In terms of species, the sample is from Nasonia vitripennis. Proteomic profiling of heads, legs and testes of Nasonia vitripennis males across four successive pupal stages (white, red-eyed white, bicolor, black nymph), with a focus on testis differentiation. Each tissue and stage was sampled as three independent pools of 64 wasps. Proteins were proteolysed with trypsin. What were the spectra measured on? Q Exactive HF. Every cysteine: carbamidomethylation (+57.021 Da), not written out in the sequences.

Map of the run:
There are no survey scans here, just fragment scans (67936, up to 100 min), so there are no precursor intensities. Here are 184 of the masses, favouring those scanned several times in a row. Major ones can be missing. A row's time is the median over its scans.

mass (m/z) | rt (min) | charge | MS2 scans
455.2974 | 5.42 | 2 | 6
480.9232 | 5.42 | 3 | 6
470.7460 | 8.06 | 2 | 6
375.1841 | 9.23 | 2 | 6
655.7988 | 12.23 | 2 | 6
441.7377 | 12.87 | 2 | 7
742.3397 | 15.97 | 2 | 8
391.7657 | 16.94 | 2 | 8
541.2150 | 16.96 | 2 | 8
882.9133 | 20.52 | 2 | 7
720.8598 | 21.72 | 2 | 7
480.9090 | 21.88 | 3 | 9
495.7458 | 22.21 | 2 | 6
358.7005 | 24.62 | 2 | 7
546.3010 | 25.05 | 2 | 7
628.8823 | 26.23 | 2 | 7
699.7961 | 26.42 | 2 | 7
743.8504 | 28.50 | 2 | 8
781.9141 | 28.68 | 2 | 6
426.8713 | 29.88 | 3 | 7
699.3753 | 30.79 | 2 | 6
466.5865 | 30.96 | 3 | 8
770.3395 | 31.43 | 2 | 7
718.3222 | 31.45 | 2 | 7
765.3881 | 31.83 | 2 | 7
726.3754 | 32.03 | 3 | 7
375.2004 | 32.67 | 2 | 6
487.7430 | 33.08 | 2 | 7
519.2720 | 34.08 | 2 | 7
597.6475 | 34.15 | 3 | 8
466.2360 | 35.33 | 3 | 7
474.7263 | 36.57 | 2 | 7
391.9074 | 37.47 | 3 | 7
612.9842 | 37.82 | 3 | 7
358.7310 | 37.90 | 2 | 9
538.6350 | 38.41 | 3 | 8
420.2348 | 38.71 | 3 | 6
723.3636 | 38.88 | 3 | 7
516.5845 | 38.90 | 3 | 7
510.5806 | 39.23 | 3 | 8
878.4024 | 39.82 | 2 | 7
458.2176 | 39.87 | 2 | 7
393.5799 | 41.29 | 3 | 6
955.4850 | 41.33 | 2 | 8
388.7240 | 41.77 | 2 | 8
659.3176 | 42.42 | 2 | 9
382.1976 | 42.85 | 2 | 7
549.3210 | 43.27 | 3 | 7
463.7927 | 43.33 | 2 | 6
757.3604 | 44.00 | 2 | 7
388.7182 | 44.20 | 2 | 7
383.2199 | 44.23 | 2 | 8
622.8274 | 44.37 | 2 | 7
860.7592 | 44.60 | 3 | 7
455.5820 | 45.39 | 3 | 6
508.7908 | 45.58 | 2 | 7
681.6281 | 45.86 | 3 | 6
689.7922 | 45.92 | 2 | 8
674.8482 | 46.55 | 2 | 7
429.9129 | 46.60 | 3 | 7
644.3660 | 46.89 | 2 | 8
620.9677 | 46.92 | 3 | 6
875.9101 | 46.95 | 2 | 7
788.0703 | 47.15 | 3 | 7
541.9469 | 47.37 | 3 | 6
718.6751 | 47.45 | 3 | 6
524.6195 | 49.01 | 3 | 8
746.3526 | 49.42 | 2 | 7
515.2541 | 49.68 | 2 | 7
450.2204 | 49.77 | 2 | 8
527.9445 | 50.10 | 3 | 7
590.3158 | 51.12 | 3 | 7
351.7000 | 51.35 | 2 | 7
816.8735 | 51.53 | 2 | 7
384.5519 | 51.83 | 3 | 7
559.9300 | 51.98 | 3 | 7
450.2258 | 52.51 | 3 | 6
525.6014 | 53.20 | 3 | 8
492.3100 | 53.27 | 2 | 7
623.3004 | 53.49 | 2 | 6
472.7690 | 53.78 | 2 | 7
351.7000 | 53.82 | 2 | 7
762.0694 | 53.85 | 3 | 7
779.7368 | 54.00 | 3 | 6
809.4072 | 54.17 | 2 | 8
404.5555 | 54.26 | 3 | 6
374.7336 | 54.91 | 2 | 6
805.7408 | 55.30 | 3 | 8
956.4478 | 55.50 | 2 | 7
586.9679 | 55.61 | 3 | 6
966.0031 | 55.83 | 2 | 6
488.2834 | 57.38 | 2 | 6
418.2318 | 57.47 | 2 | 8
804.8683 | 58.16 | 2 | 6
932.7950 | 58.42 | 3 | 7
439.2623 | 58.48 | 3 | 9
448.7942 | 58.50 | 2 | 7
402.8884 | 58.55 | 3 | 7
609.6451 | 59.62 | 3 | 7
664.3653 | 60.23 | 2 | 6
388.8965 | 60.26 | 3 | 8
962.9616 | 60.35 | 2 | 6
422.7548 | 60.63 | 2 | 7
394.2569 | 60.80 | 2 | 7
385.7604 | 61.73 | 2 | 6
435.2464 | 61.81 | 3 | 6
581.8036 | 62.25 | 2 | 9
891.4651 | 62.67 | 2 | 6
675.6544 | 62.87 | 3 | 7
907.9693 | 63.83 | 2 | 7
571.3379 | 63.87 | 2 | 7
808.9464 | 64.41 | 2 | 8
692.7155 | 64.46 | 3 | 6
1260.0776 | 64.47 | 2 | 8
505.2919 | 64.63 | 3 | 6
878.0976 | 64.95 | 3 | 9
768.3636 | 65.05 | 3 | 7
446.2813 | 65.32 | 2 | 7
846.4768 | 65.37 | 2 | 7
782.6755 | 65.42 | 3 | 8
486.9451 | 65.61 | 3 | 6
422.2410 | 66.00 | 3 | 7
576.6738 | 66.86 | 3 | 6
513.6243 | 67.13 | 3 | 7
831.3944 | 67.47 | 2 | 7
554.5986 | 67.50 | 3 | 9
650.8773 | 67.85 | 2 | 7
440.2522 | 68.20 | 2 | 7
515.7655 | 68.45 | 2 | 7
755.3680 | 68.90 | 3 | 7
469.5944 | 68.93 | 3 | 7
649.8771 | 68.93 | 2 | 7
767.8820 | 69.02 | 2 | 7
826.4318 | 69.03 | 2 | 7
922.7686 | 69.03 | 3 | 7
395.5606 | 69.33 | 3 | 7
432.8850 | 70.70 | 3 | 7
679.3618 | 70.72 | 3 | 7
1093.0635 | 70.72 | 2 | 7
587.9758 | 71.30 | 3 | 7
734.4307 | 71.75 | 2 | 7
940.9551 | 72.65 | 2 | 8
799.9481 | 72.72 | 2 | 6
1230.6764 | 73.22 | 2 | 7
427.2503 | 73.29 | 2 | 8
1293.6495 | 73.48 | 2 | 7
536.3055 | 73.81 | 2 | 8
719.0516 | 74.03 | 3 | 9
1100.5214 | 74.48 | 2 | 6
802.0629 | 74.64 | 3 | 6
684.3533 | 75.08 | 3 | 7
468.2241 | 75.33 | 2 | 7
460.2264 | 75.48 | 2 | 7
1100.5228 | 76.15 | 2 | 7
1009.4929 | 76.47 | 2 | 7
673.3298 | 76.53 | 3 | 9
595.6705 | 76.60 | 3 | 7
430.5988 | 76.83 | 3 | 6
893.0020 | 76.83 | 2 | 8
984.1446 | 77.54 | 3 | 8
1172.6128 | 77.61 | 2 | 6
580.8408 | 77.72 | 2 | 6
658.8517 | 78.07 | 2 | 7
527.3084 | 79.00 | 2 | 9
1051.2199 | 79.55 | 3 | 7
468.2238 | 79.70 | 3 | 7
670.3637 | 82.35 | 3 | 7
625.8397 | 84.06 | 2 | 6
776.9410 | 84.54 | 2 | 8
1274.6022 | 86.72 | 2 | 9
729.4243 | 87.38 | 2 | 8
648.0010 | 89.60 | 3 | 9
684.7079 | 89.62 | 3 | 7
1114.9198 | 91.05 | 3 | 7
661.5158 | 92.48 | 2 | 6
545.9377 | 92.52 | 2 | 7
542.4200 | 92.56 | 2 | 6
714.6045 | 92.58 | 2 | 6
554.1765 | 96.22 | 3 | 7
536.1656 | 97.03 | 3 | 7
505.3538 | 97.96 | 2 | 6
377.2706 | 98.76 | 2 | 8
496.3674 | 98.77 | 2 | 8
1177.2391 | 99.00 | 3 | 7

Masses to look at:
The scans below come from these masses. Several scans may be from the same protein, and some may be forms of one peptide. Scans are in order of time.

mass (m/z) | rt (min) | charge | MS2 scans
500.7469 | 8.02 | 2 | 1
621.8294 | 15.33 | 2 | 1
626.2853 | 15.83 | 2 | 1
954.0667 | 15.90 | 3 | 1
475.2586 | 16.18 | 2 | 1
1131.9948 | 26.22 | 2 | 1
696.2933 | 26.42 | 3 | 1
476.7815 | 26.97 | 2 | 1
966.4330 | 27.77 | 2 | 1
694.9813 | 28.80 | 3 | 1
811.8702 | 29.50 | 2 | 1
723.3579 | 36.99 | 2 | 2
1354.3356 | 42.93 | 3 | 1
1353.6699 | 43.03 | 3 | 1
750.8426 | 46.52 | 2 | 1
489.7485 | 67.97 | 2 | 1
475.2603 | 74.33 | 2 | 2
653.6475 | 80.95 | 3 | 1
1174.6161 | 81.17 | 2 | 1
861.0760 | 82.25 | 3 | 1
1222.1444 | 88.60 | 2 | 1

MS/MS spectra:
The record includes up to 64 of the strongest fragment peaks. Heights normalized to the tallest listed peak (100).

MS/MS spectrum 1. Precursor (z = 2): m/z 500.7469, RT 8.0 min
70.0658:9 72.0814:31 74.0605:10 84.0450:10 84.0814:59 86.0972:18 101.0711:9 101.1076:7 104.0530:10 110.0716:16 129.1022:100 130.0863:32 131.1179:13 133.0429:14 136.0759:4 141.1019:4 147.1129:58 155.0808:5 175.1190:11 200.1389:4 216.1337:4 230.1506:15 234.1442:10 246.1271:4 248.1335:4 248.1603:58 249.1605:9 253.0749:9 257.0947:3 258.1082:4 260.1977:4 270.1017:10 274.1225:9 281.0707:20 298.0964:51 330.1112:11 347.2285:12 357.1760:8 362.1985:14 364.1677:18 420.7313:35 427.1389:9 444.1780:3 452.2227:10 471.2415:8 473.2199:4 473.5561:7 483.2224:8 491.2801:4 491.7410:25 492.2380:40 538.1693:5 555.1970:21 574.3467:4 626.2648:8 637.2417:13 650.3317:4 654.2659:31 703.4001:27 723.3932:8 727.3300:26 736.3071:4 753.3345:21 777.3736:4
Rank 1: CHEQVVTK
Est. probability: 99%
Annotation:
72.0814 immonium V
74.0605 immonium T
84.0450 immonium E-18
84.0814 immonium K-17
101.0711 immonium Q
101.1076 immonium K
110.0716 immonium H
129.1022 y(1)-18
130.0863 y(1)-17
133.0429 a(1)
147.1129 y(1)
230.1506 y(2)-18
248.1603 y(2)
258.1082 internal EQ
270.1017 a(2)
298.0964 b(2)
347.2285 y(3)
357.1760 internal EQV
420.7313 y(7)^2
427.1389 b(3)
491.7410 parent-18^2
492.2380 parent-17^2
538.1693 b(4)-17
555.1970 b(4)
637.2417 b(5)-17
654.2659 b(5)
703.4001 y(6)
736.3071 b(6)-17
753.3345 b(6)

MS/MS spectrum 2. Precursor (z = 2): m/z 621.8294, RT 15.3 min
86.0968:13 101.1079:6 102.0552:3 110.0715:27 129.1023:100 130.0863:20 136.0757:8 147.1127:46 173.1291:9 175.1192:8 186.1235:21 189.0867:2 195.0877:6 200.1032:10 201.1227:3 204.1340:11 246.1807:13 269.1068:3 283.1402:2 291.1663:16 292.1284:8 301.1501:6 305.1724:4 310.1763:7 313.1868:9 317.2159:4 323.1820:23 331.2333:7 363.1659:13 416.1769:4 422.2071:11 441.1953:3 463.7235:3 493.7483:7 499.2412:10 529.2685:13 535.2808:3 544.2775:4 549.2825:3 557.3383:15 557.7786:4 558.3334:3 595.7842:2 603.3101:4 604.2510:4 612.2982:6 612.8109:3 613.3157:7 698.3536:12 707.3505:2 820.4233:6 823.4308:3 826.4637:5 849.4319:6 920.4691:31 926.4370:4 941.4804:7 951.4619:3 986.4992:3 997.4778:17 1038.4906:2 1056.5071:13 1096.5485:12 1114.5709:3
Rank 1: KGHPDEVYAVK
Est. probability: 99%
Annotation:
101.1079 a(1)
102.0552 immonium E
110.0715 immonium H
129.1023 y(1)-18
130.0863 y(1)-17
136.0757 immonium Y
147.1127 y(1)
186.1235 b(2)
195.0877 internal GH
246.1807 y(2)
305.1724 b(3)-18
317.2159 y(3)
323.1820 b(3)
441.1953 internal PDEV
463.7235 b(8)^2
499.2412 b(9)^2
529.2685 y(9)^2
557.7786 y(10)^2
613.3157 parent-17^2
920.4691 y(8)
926.4370 b(8)
997.4778 b(9)
1096.5485 b(10)

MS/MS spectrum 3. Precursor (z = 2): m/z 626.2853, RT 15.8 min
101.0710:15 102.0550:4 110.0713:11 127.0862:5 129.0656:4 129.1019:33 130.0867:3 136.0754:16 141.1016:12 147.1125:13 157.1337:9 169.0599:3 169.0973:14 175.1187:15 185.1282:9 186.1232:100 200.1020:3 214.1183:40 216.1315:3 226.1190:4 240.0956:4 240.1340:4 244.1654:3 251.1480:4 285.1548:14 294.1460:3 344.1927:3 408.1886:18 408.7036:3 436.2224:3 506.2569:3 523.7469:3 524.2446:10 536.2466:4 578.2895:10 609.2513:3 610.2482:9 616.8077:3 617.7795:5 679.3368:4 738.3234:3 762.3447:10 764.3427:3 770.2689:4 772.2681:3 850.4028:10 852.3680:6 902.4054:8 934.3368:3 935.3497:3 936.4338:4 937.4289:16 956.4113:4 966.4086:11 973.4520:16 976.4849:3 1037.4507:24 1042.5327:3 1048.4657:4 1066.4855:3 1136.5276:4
Rank 1: NVANNCGINM[Oxidation]K with an M+1 precursor
Est. probability: 99%
Annotation:
129.1019 y(1)-18
130.0867 y(1)-17
147.1125 y(1)
186.1232 a(2)
214.1183 b(2)
285.1548 b(3)
294.1460 y(2)
344.1927 y(3)-64
408.1886 y(3)
578.2895 y(5)
738.3234 y(6)
852.3680 y(7)
966.4086 y(8)
973.4520 y(9)-64
1037.4507 y(9)
1136.5276 y(10)

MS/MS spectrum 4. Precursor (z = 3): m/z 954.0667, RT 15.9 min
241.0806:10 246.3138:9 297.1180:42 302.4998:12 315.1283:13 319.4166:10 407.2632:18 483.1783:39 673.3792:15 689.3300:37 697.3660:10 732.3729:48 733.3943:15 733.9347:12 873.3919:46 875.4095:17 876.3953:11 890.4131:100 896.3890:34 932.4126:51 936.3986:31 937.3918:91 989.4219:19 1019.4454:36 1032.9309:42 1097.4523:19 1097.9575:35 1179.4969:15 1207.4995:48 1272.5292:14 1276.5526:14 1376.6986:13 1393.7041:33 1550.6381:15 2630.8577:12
Rank 1: unknown

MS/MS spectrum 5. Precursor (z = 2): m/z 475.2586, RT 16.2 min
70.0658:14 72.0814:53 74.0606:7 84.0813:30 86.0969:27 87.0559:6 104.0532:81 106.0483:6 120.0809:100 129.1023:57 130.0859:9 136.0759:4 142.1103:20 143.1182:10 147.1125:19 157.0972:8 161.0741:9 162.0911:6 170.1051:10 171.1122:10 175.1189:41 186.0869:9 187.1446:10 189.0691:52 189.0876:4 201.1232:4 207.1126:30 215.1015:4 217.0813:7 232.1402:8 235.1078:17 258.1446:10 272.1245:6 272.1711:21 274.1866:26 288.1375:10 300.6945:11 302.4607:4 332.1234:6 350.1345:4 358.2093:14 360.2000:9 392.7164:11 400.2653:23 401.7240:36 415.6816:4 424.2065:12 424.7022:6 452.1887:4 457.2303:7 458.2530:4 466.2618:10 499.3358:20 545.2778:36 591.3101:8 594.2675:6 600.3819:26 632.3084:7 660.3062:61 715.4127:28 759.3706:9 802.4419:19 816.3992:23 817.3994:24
Rank 1: FSDTVKPR
Est. probability: 99%
Annotation:
70.0658 immonium P
72.0814 immonium V
74.0606 immonium T
84.0813 immonium K-17
120.0809 immonium F
175.1189 y(1)
189.0876 internal DT-28
201.1232 internal TV
207.1126 a(2)
217.0813 internal DT
235.1078 b(2)
272.1711 y(2)
300.6945 y(5)^2
332.1234 b(3)-18
350.1345 b(3)
358.2093 y(6)^2
392.7164 y(7)-18^2
400.2653 y(3)
401.7240 y(7)^2
499.3358 y(4)
600.3819 y(5)
715.4127 y(6)
802.4419 y(7)
Likely also present: MGVDANQGR (2+), giving b(2) 189.0691, y(2) 232.1402, b(3) 288.1375, y(3) 360.2000, y(5) 545.2778, y(6) 660.3062, y(7) 759.3706, y(8) 816.3992

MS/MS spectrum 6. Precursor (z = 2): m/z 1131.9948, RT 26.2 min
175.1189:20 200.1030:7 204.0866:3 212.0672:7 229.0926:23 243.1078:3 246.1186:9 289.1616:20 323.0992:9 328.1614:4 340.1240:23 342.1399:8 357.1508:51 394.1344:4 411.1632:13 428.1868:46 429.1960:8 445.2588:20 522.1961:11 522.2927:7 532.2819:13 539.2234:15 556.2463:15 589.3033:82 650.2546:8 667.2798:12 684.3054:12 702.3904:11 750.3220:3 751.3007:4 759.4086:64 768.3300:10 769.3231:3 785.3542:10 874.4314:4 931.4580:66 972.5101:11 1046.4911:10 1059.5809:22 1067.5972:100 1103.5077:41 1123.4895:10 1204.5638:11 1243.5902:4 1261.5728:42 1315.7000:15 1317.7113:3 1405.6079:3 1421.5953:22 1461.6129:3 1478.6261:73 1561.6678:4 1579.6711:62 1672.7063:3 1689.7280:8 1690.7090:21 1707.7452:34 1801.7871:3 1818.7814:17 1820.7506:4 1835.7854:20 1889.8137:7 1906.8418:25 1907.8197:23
Rank 1: NNQAQQTGCGTGDGDGIGSGVNR
Est. probability: 99%
Annotation:
175.1189 y(1)
200.1030 internal QA
212.0672 b(2)-17
229.0926 b(2)
243.1078 internal NQ
289.1616 y(2)
328.1614 internal QAQ
340.1240 b(3)-17
357.1508 b(3)
411.1632 b(4)-17
428.1868 b(4)
532.2819 y(5)
539.2234 b(5)-17
556.2463 b(5)
589.3033 y(6)
667.2798 b(6)-17
684.3054 b(6)
702.3904 y(7)
759.4086 y(8)
768.3300 b(7)-17
785.3542 b(7)
874.4314 y(9)
931.4580 y(10)
1046.4911 y(11)
1103.5077 y(12)
1204.5638 y(13)
1261.5728 y(14)
1421.5953 y(15)
1461.6129 y(16)-17
1478.6261 y(16)
1561.6678 y(17)-18
1579.6711 y(17)
1689.7280 y(18)-18
1690.7090 y(18)-17
1707.7452 y(18)
1818.7814 y(19)-17
1835.7854 y(19)
1889.8137 y(20)-17
1906.8418 y(20)

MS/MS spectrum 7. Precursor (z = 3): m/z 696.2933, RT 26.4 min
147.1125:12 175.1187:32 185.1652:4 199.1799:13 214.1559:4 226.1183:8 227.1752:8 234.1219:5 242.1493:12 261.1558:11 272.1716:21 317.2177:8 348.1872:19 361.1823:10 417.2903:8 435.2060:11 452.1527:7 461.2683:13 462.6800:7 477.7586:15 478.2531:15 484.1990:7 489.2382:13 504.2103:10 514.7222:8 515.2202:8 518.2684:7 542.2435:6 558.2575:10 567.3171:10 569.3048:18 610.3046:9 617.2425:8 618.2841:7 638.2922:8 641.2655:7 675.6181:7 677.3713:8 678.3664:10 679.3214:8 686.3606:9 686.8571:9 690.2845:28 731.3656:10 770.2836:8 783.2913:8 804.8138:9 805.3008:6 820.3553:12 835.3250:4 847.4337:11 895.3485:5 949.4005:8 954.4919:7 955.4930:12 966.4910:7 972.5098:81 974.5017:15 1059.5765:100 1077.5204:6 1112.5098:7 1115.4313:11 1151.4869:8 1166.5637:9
Rank 1: no peptide assigned

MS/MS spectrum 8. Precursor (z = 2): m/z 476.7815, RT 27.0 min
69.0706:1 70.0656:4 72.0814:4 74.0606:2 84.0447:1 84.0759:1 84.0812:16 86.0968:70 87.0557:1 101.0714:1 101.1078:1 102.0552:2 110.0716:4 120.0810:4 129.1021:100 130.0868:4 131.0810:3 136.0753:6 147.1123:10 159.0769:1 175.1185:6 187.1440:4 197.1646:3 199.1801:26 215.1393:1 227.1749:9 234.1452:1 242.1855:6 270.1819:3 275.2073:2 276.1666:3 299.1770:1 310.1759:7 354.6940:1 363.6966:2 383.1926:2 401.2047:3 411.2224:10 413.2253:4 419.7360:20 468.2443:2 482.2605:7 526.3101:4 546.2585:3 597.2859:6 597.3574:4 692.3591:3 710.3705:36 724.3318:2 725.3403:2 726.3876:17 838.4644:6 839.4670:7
Rank 1: ILEAIHTR
Est. probability: 98%
Annotation:
74.0606 immonium T
84.0447 immonium E-18
86.0968 immonium L/I
102.0552 immonium E
110.0716 immonium H
175.1185 y(1)
199.1801 a(2)
227.1749 b(2)
276.1666 y(2)
299.1770 y(5)^2
354.6940 y(6)-18^2
363.6966 y(6)^2
413.2253 y(3)
526.3101 y(4)
726.3876 y(6)
839.4670 y(7)
Likely also present: IKLDATYK (2+), giving y(1) 147.1123, b(2) 242.1855, y(2) 310.1759, y(3) 411.2224, y(4) 482.2605, y(5) 597.2859, y(6) 710.3705, y(7) 838.4644

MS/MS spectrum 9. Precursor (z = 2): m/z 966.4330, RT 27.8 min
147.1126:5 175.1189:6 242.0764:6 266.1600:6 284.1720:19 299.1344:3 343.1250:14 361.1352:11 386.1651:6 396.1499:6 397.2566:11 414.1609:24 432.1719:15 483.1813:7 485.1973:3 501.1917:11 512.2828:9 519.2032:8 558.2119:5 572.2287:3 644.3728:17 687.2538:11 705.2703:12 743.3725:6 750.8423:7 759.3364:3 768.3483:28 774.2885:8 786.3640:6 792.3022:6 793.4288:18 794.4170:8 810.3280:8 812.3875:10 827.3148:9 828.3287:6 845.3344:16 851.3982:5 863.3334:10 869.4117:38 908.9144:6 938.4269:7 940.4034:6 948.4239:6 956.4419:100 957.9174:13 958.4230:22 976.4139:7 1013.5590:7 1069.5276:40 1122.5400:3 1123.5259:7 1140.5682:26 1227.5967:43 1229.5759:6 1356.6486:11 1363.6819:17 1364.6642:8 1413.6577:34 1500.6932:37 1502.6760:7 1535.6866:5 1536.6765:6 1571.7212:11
Rank 1: DSGTASGESAISGGQDDIHK
Est. probability: 99%
Annotation:
147.1126 y(1)
242.0764 b(3)-18
266.1600 y(2)-18
284.1720 y(2)
343.1250 b(4)-18
361.1352 b(4)
397.2566 y(3)
414.1609 b(5)-18
432.1719 b(5)
501.1917 b(6)-18
512.2828 y(4)
519.2032 b(6)
558.2119 b(7)-18
687.2538 b(8)-18
705.2703 b(8)
750.8423 y(15)^2
774.2885 b(9)-18
786.3640 y(16)^2
792.3022 b(9)
812.3875 y(7)
845.3344 b(10)-18
851.3982 y(8)-18
863.3334 b(10)
869.4117 y(8)
908.9144 y(19)^2
938.4269 y(9)-18
948.4239 a(11)
956.4419 y(9)
957.9174 parent-17^2
958.4230 parent-17^2 M+1
976.4139 b(11)
1069.5276 y(10)
1122.5400 y(11)-18
1123.5259 y(11)-17
1140.5682 y(11)
1227.5967 y(12)
1356.6486 y(13)
1413.6577 y(14)
1500.6932 y(15)
1571.7212 y(16)

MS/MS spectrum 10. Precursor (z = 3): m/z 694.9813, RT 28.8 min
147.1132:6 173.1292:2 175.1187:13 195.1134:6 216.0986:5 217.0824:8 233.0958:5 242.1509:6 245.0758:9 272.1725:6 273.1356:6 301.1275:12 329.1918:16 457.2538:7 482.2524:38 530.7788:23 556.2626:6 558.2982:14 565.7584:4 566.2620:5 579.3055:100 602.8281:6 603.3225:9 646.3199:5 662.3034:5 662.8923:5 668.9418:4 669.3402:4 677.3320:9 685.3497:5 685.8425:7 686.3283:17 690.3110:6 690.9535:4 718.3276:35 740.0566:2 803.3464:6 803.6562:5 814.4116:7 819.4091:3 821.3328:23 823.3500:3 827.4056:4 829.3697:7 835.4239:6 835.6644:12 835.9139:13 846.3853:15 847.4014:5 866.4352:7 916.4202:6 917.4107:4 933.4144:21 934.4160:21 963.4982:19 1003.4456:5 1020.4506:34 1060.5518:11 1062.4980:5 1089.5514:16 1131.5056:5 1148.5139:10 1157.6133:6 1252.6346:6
Rank 1: DESKETMLQSSQCTQGPR with an M+1 precursor
Est. probability: 99%
Annotation:
175.1187 y(1)
217.0824 a(2)
245.0758 b(2)
272.1725 y(2)
329.1918 y(3)
457.2538 y(4)
558.2982 y(5)
565.7584 y(10)-18^2
566.2620 y(10)-18^2 M+1
718.3276 y(6)
803.3464 y(14)-17^2
821.3328 b(7)
829.3697 y(7)-17
846.3853 y(7)
933.4144 y(8)
934.4160 b(8)
1020.4506 y(9)
1131.5056 b(10)-18
1148.5139 y(10)

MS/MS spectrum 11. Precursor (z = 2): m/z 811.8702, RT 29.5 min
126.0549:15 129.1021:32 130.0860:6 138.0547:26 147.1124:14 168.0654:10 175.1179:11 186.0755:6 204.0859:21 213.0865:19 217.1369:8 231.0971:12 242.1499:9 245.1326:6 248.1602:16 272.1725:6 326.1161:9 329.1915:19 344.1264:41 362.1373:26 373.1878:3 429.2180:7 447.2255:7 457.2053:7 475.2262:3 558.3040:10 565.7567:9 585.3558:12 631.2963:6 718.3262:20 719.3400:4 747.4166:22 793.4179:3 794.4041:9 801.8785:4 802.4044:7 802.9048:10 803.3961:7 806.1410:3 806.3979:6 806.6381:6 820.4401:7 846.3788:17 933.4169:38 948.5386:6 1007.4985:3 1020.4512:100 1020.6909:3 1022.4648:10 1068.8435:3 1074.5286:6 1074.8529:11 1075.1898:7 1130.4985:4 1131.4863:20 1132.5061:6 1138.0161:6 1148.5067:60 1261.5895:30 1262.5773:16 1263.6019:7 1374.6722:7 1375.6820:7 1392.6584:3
Rank 1: ETMLQSSQCTQGPR
Est. probability: 99%
Annotation:
175.1179 y(1)
213.0865 b(2)-18
217.1369 internal ML-28
231.0971 b(2)
242.1499 internal LQ
245.1326 internal ML
272.1725 y(2)
329.1915 y(3)
344.1264 b(3)-18
362.1373 b(3)
373.1878 internal MLQ
447.2255 a(4)
457.2053 b(4)-18
475.2262 b(4)
558.3040 y(5)
565.7567 y(10)-18^2
631.2963 y(11)^2
718.3262 y(6)
846.3788 y(7)
933.4169 y(8)
1020.4512 y(9)
1130.4985 y(10)-18
1131.4863 y(10)-17
1148.5067 y(10)
1261.5895 y(11)

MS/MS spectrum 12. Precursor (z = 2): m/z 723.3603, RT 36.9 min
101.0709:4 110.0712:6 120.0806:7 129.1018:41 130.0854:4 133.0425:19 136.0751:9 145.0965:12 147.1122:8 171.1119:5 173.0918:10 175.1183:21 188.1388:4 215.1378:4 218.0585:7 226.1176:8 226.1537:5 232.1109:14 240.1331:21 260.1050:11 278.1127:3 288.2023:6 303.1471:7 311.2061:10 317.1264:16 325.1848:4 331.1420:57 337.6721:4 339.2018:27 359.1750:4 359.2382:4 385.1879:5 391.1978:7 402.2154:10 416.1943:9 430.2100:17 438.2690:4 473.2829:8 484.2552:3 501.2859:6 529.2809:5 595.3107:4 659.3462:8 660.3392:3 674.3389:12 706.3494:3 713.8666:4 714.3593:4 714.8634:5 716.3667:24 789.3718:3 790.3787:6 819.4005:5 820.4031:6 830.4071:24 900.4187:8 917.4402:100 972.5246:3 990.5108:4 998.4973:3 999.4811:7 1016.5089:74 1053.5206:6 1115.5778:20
Rank 1: LGCVVSNGGENAIR
Est. probability: 99%
Annotation:
133.0425 immonium C(cam)
171.1119 b(2)
175.1183 y(1)
218.0585 internal GC
232.1109 internal CV-28
260.1050 internal CV
288.2023 y(2)
303.1471 a(3)
317.1264 internal GCV
331.1420 b(3)
359.1750 internal CVV
359.2382 y(3)
402.2154 a(4)
416.1943 internal GCVV
430.2100 b(4)
473.2829 y(4)
501.2859 a(5)
529.2809 b(5)
659.3462 y(6)
714.3593 parent-18^2
714.8634 parent-18^2 M+1
716.3667 y(7)
830.4071 y(8)
900.4187 y(9)-17
917.4402 y(9)
998.4973 y(10)-18
999.4811 y(10)-17
1016.5089 y(10)
1115.5778 y(11)

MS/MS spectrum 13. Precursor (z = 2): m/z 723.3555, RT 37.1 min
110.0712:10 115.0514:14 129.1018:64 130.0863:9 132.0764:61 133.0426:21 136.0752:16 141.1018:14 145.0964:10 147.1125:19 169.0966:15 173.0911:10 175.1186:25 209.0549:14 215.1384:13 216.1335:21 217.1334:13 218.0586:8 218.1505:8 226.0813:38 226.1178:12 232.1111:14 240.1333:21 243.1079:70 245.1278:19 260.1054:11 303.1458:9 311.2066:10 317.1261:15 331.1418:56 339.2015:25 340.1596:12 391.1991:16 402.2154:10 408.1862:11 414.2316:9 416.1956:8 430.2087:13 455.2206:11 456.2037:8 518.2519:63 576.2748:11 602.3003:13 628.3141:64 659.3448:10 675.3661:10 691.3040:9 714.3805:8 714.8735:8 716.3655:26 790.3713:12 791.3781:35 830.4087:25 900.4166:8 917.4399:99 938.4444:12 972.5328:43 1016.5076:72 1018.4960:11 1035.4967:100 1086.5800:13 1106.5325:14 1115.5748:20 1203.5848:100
Same precursor as scan 12 and at about the same time. The peaks in common include scan 12's b(4), y(1), y(6), y(7), y(8), y(9), y(10) and y(11).
Rank 1: LGCVVSNGGENAIR
Est. probability: 90%
Annotation:
133.0426 immonium C(cam)
175.1186 y(1)
303.1458 a(3)
317.1261 internal GCV
331.1418 b(3)
402.2154 a(4)
416.1956 internal GCVV
430.2087 b(4)
659.3448 y(6)
716.3655 y(7)
830.4087 y(8)
900.4166 y(9)-17
917.4399 y(9)
1016.5076 y(10)
1115.5748 y(11)
Likely also present: NQPAPFYPNQNR (2+), giving b(2) 243.1079, b(3) 340.1596, y(5) 628.3141, y(6) 791.3781, y(7) 938.4444, y(8) 1035.4967, y(9) 1106.5325, y(10) 1203.5848

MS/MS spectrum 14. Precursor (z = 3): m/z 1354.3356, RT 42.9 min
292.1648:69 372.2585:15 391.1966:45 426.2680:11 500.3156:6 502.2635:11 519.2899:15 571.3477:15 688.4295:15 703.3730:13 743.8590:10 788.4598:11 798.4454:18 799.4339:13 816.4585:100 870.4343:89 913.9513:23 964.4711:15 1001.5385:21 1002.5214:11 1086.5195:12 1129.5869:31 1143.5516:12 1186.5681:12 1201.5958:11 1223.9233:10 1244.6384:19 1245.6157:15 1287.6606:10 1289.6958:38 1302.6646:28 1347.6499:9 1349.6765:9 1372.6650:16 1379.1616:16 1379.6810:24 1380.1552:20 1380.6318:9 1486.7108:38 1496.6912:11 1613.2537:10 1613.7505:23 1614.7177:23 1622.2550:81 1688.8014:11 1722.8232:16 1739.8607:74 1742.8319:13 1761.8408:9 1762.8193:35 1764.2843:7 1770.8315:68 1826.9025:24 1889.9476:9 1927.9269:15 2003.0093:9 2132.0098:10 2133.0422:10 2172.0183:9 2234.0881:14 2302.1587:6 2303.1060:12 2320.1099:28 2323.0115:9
Rank 1: INYKPSIPSSNTPTSTSLNETSPGVNQDQSSQQAQKPK with an M+2 precursor
Est. probability: 90%
Annotation:
292.1648 internal YK
372.2585 y(3)
391.1966 b(3)
426.2680 internal KPSI
500.3156 y(4)
502.2635 b(4)-17
519.2899 b(4)
571.3477 y(5)
703.3730 b(6)
743.8590 y(13)^2
788.4598 a(7)
798.4454 b(7)-18
799.4339 b(7)-17
816.4585 b(7)
870.4343 y(16)^2
913.9513 y(17)^2
964.4711 y(18)^2
1001.5385 y(9)
1129.5869 y(10)
1201.5958 b(11)
1244.6384 y(11)
1302.6646 b(12)
1347.6499 parent-18^3
1372.6650 y(12)
1379.1616 y(26)^2
1486.7108 y(13)
1613.2537 y(31)-18^2
1613.7505 y(31)-17^2
1622.2550 y(31)^2
1722.8232 y(16)-17
1739.8607 y(16)
1761.8408 y(34)-18^2
1770.8315 y(34)^2
1826.9025 y(17)
1927.9269 y(18)
2003.0093 b(19)
2132.0098 b(20)
2303.1060 b(22)-17
2320.1099 b(22)

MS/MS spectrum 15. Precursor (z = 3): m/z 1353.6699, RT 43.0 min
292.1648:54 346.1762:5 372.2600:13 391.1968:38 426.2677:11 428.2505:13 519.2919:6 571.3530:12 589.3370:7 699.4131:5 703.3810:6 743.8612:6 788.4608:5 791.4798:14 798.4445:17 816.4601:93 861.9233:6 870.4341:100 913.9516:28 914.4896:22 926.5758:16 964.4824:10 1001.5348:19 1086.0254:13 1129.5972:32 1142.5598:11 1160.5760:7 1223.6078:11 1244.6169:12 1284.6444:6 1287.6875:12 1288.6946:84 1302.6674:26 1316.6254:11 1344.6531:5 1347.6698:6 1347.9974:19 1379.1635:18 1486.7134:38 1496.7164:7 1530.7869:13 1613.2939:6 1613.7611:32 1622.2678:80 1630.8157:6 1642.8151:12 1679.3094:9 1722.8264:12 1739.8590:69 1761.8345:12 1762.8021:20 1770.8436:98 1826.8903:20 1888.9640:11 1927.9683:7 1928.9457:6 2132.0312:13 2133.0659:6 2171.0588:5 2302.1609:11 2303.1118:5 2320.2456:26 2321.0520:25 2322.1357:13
Rank 1: INYKPSIPSSNTPTSTSLNETSPGVNQDQSSQQAQKPK
Est. probability: 99%
Annotation:
292.1648 internal YK
372.2600 y(3)
391.1968 b(3)
426.2677 internal KPSI
519.2919 b(4)
571.3530 y(5)
699.4131 y(6)
703.3810 b(6)
743.8612 y(13)^2
788.4608 a(7)
798.4445 b(7)-18
816.4601 b(7)
861.9233 y(16)-17^2
870.4341 y(16)^2
913.9516 y(17)^2
914.4896 y(8)
964.4824 y(18)^2
1001.5348 y(9)
1086.0254 y(20)^2
1129.5972 y(10)
1142.5598 y(21)^2
1160.5760 b(22)^2
1223.6078 y(35)^3
1244.6169 y(11)
1284.6444 b(12)-18
1302.6674 b(12)
1347.6698 parent-18^3
1347.9974 parent-17^3
1379.1635 y(26)^2
1486.7134 y(13)
1613.7611 y(31)-17^2
1622.2678 y(31)^2
1642.8151 y(15)
1722.8264 y(16)-17
1739.8590 y(16)
1761.8345 y(34)-18^2
1770.8436 y(34)^2
1826.8903 y(17)
1888.9640 b(18)
1927.9683 y(18)
2132.0312 b(20)
2171.0588 y(20)
2303.1118 b(22)-17

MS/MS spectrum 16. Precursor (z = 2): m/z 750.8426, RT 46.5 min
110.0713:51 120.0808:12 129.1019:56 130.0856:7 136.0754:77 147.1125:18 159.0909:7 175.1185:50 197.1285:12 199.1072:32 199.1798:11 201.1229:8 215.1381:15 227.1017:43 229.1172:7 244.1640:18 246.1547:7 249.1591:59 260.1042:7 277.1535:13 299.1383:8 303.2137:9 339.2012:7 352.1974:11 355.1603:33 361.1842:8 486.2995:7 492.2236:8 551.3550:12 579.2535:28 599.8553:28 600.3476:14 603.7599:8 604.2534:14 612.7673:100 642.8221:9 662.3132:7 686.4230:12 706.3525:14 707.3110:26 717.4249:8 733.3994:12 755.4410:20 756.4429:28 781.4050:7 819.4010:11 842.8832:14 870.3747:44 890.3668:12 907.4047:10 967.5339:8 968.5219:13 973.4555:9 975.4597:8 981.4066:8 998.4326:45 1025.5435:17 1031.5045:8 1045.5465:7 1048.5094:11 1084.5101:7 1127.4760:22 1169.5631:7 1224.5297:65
Rank 1: YLPEQYQSMADR
Est. probability: 99%
Annotation:
136.0754 immonium Y
175.1185 y(1)
199.1072 internal PE-28
227.1017 internal PE
249.1591 a(2)
277.1535 b(2)
355.1603 internal PEQ
361.1842 y(3)
492.2236 y(4)
579.2535 y(5)
603.7599 y(10)-18^2
604.2534 y(10)-17^2
612.7673 y(10)^2
707.3110 y(6)
870.3747 y(7)
981.4066 y(8)-17
998.4326 y(8)
1127.4760 y(9)
1224.5297 y(10)

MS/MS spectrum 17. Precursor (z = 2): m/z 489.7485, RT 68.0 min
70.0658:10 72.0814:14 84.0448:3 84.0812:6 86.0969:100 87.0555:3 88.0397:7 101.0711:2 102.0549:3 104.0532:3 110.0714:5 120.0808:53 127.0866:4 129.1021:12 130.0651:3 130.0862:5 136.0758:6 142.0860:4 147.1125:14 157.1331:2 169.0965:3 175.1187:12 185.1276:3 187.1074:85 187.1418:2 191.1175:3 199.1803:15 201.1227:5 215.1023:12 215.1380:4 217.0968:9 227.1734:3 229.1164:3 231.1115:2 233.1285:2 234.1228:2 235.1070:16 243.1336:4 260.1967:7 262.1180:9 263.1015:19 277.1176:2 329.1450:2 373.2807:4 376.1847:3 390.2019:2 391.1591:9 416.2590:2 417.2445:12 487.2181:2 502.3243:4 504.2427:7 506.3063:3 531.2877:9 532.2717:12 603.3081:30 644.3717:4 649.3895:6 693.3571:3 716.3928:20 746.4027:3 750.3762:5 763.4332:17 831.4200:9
Rank 1: FDIADLER
Est. probability: 99%
Annotation:
84.0448 immonium E-18
86.0969 immonium L/I
88.0397 immonium D
102.0549 immonium E
120.0808 immonium F
157.1331 internal IA-28
175.1187 y(1)
185.1276 internal IA
201.1227 internal DI-28
215.1380 internal LE-28
229.1164 internal DI
235.1070 a(2)
243.1336 internal LE
263.1015 b(2)
376.1847 b(3)
417.2445 y(3)
532.2717 y(4)
603.3081 y(5)
716.3928 y(6)
831.4200 y(7)
Likely also present: DVNFELIK (2+), giving y(1) 147.1125, b(2) 215.1023, y(2) 260.1967, b(3) 329.1450, y(3) 373.2807, y(4) 502.3243, y(5) 649.3895, y(6) 763.4332

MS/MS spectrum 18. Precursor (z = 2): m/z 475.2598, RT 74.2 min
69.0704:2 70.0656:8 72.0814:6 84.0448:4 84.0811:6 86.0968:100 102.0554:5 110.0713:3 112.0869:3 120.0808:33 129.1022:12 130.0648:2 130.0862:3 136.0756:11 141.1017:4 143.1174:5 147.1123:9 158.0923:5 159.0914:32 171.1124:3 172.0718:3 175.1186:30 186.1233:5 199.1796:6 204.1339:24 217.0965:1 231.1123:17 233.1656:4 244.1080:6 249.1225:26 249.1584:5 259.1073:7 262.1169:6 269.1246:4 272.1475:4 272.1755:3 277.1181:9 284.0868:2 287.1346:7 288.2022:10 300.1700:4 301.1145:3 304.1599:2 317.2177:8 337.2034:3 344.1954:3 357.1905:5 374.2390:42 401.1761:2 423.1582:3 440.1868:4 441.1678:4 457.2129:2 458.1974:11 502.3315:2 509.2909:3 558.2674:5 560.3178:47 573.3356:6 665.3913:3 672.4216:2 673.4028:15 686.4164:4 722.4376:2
Rank 1: EFIWGLGK
Est. probability: 99%
Annotation:
84.0448 immonium E-18
84.0811 immonium K-17
86.0968 immonium L/I
102.0554 a(1)
120.0808 immonium F
129.1022 y(1)-18
130.0862 y(1)-17
143.1174 internal GL-28
147.1123 y(1)
159.0914 immonium W
171.1124 internal GL
186.1233 y(2)-18
204.1339 y(2)
244.1080 internal WG
249.1225 a(2)
259.1073 b(2)-18
272.1475 y(5)-17^2
272.1755 internal IW-28
277.1181 b(2)
300.1700 internal IW
317.2177 y(3)
337.2034 y(6)^2
357.1905 internal IWG
374.2390 y(4)
558.2674 b(4)-18
560.3178 y(5)
673.4028 y(6)

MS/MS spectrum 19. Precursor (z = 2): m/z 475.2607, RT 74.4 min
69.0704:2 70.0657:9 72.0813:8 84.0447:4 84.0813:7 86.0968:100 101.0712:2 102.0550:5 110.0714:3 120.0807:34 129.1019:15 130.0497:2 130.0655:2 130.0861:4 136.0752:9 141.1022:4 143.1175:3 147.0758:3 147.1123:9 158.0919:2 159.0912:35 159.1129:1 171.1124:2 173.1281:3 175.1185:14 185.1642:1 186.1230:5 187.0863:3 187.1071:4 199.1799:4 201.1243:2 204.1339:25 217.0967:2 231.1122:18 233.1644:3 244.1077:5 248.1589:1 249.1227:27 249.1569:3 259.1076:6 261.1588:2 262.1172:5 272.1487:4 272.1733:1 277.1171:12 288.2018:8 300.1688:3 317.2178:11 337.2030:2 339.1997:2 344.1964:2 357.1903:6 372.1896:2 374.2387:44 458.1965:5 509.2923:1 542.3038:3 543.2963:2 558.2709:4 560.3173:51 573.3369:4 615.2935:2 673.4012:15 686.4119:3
Same precursor as scan 18 and at about the same time. Recurring here: that scan's b(2), y(1), y(2), y(3), y(4), y(5), y(6) and y(6)^2.
Rank 1: EFIWGLGK
Est. probability: 99%
Annotation:
84.0447 immonium E-18
84.0813 immonium K-17
86.0968 immonium L/I
102.0550 a(1)
120.0807 immonium F
129.1019 y(1)-18
130.0861 y(1)-17
143.1175 internal GL-28
147.1123 y(1)
159.0912 immonium W
171.1124 internal GL
186.1230 y(2)-18
187.1071 y(2)-17
204.1339 y(2)
233.1644 internal FI-28
244.1077 internal WG
249.1227 a(2)
259.1076 b(2)-18
261.1588 internal FI
272.1487 y(5)-17^2
272.1733 internal IW-28
277.1171 b(2)
300.1688 internal IW
317.2178 y(3)
337.2030 y(6)^2
357.1903 internal IWG
372.1896 b(3)-18
374.2387 y(4)
543.2963 y(5)-17
558.2709 b(4)-18
560.3173 y(5)
615.2935 b(5)-18
673.4012 y(6)

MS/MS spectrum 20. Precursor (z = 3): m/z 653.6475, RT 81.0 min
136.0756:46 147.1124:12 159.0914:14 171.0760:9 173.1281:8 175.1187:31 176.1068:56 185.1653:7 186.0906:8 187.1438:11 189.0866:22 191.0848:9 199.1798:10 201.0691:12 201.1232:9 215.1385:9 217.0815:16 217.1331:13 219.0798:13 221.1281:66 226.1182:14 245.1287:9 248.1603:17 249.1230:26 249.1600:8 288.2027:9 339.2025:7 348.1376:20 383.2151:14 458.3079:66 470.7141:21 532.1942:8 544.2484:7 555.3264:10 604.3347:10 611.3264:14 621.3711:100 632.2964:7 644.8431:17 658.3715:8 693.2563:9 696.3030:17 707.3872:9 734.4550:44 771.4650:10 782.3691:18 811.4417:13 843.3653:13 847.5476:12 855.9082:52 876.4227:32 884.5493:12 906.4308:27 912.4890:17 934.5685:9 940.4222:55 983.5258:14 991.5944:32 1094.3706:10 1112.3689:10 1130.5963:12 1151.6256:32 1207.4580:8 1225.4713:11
Rank 1: FTFCDHCGSLLYGLIR
Est. probability: 99%
Annotation:
136.0756 immonium Y
173.1281 internal SL-28
175.1187 y(1)
201.1232 internal SL
221.1281 a(2)
249.1230 b(2)
288.2027 y(2)
458.3079 y(4)
621.3711 y(5)
644.8431 y(11)^2
734.4550 y(6)
782.3691 y(13)^2
855.9082 y(14)^2
906.4308 y(15)^2
934.5685 y(8)
991.5944 y(9)
1094.3706 b(9)-18
1151.6256 y(10)
1207.4580 b(10)-18
1225.4713 b(10)

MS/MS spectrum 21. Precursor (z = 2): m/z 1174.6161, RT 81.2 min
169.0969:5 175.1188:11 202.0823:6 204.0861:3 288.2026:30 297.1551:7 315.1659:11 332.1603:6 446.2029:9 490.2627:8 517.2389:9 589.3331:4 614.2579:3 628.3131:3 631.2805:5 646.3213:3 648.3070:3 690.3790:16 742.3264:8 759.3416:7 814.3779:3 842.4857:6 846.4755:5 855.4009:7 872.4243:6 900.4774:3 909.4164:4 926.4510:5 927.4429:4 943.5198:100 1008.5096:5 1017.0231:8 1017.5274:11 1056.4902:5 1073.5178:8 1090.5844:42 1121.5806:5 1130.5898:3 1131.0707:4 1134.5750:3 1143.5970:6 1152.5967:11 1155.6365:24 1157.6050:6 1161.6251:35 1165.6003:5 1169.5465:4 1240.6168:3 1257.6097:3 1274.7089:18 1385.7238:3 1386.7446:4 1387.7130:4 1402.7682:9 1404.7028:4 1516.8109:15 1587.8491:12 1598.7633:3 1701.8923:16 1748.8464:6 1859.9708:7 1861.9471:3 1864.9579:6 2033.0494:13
Rank 1: NSLPAYNANQLAFPGVTVSDIR with an M+1 precursor
Est. probability: 99%
Annotation:
169.0969 internal PA
175.1188 y(1)
202.0823 b(2)
288.2026 y(2)
297.1551 b(3)-18
315.1659 b(3)
332.1603 internal PAY
446.2029 internal PAYN
490.2627 y(4)
517.2389 internal PAYNA
589.3331 y(5)
628.3131 b(6)-18
631.2805 internal PAYNAN
646.3213 b(6)
690.3790 y(6)
814.3779 b(8)-17
846.4755 y(8)
943.5198 y(9)
1008.5096 y(19)-17^2
1017.0231 y(19)^2
1017.5274 y(19)^2 M+1
1090.5844 y(10)
1161.6251 y(11)
1165.6003 parent-17^2
1274.7089 y(12)
1402.7682 y(13)
1404.7028 b(13)
1516.8109 y(14)
1587.8491 y(15)
1701.8923 y(16)
1864.9579 y(17)
2033.0494 y(19)

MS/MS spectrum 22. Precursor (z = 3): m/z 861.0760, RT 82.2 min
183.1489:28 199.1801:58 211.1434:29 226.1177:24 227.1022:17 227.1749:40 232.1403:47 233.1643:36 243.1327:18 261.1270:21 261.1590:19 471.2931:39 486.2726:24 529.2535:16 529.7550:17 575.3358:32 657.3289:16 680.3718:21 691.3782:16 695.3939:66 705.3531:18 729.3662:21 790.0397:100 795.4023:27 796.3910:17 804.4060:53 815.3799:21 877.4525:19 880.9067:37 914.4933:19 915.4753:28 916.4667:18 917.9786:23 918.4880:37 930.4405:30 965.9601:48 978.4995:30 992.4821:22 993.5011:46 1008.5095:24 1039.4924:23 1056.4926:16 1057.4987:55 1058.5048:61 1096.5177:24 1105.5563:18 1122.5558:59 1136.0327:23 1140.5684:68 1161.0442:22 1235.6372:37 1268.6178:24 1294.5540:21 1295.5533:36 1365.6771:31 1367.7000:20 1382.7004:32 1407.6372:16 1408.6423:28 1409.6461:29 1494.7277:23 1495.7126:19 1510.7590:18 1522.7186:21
Rank 1: FLENFAVMGDSTTAMRDPIFYR
Est. probability: 90%
Annotation:
233.1643 a(2)
243.1327 y(3)^2
261.1590 b(2)
695.3939 y(5)
729.3662 y(12)^2
815.3799 y(14)^2
880.9067 y(15)^2
930.4405 y(16)^2
965.9601 y(17)^2
1039.4924 y(18)^2
1096.5177 y(19)^2
1161.0442 y(20)^2
1295.5533 b(12)-17
Likely also present: LPQFINNVDQYLTR (2+), giving b(2) 211.1434, b(4) 486.2726, y(5) 680.3718, y(6) 795.4023, y(8) 1008.5095, y(9) 1122.5558, y(10) 1235.6372, y(11) 1382.7004, y(12) 1510.7590

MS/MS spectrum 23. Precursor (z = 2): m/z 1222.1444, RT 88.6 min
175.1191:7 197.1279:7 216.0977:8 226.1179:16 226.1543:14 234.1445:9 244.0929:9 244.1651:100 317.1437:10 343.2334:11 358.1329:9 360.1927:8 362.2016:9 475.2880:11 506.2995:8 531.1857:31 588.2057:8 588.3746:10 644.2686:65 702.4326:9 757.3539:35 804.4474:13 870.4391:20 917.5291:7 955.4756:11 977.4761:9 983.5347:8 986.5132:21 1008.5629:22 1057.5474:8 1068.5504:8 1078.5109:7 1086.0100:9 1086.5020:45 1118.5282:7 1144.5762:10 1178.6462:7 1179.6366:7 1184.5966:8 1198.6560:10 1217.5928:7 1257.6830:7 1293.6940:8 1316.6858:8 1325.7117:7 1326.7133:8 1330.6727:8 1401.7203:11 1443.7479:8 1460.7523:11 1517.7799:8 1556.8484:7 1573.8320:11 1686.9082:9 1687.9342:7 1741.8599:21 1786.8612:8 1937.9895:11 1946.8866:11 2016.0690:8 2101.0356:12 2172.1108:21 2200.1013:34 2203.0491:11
Rank 1: [Acetyl]-MDQNLLLLFDRPNEPVYVPK
Est. probability: 99%
Annotation:
197.1279 internal PV
216.0977 internal DQ-28
226.1543 y(2)-18
244.0929 internal DQ
244.1651 y(2)
343.2334 y(3)
358.1329 internal DQN
360.1927 internal PVY
506.2995 y(4)
531.1857 b(4)
644.2686 b(5)
757.3539 b(6)
870.4391 b(7)
1198.6560 y(10)
1401.7203 b(11)
1460.7523 y(12)
1573.8320 y(13)
1686.9082 y(14)
1741.8599 b(14)
1937.9895 b(16)
2101.0356 b(17)
2172.1108 a(18)
2200.1013 b(18)

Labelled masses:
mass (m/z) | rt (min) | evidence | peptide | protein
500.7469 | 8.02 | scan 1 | CHEQVVTK | Protein kinase C (A0A7M7M2H5)
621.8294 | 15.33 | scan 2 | KGHPDEVYAVK | Protein kinase C (A0A7M7M2H5)
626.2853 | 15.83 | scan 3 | NVANNCGINM[Oxidation]K with an M+1 precursor | Protein kinase C (A0A7M7M2H5)
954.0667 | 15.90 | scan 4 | unknown | -
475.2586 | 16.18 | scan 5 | FSDTVKPR | Tyrosinase copper-binding domain-containing protein (A0A7M6UVN2)
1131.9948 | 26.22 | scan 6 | NNQAQQTGCGTGDGDGIGSGVNR | Protein kinase C (A0A7M7M2H5)
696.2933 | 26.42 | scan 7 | unknown | -
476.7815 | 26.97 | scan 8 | ILEAIHTR | Tyrosinase copper-binding domain-containing protein (A0A7M6UVN2)
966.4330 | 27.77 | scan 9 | DSGTASGESAISGGQDDIHK | Protein kinase C (A0A7M7M2H5)
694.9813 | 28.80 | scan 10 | DESKETMLQSSQCTQGPR with an M+1 precursor | Protein kinase C (A0A7M7M2H5)
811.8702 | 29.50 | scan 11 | ETMLQSSQCTQGPR | Protein kinase C (A0A7M7M2H5)
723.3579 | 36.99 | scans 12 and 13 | LGCVVSNGGENAIR | Protein kinase C (A0A7M7M2H5)
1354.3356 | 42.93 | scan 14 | INYKPSIPSSNTPTSTSLNETSPGVNQDQSSQQAQKPK with an M+2 precursor | Protein kinase C (A0A7M7M2H5)
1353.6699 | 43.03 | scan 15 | INYKPSIPSSNTPTSTSLNETSPGVNQDQSSQQAQKPK | Protein kinase C (A0A7M7M2H5)
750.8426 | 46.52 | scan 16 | YLPEQYQSMADR | Tyrosinase copper-binding domain-containing protein (A0A7M6UVN2)
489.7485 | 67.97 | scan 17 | FDIADLER | Tyrosinase copper-binding domain-containing protein (A0A7M6UVN2)
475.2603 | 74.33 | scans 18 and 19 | EFIWGLGK | Protein kinase C (A0A7M7M2H5)
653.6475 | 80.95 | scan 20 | FTFCDHCGSLLYGLIR | Protein kinase C (A0A7M7M2H5)
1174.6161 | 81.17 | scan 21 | NSLPAYNANQLAFPGVTVSDIR with an M+1 precursor | Tyrosinase copper-binding domain-containing protein (A0A7M6UVN2)
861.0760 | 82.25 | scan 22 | FLENFAVMGDSTTAMRDPIFYR | Tyrosinase copper-binding domain-containing protein (A0A7M6UVN2)
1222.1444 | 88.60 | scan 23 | [Acetyl]-MDQNLLLLFDRPNEPVYVPK | Tyrosinase copper-binding domain-containing protein (A0A7M6UVN2)

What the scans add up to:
- Scans 1, 2, 3, 6, 9, 10, 11, 12, 13, 14, 15, 18, 19 and 20: 11 peptides of Protein kinase C (A0A7M7M2H5). These scans cover residues 129-151, 201-208, 224-231, 237-254, 271-286, 305-315, 337-394, 420-430 and 643-656 of its 736 residues.
- Scans 5, 8, 16, 17, 21, 22 and 23: 7 peptides of Tyrosinase copper-binding domain-containing protein (100116823, A0A7M6UVN2). These scans cover residues 1-20, 33-44, 302-309, 314-321, 379-400, 414-435 and 673-680 of its 691 residues.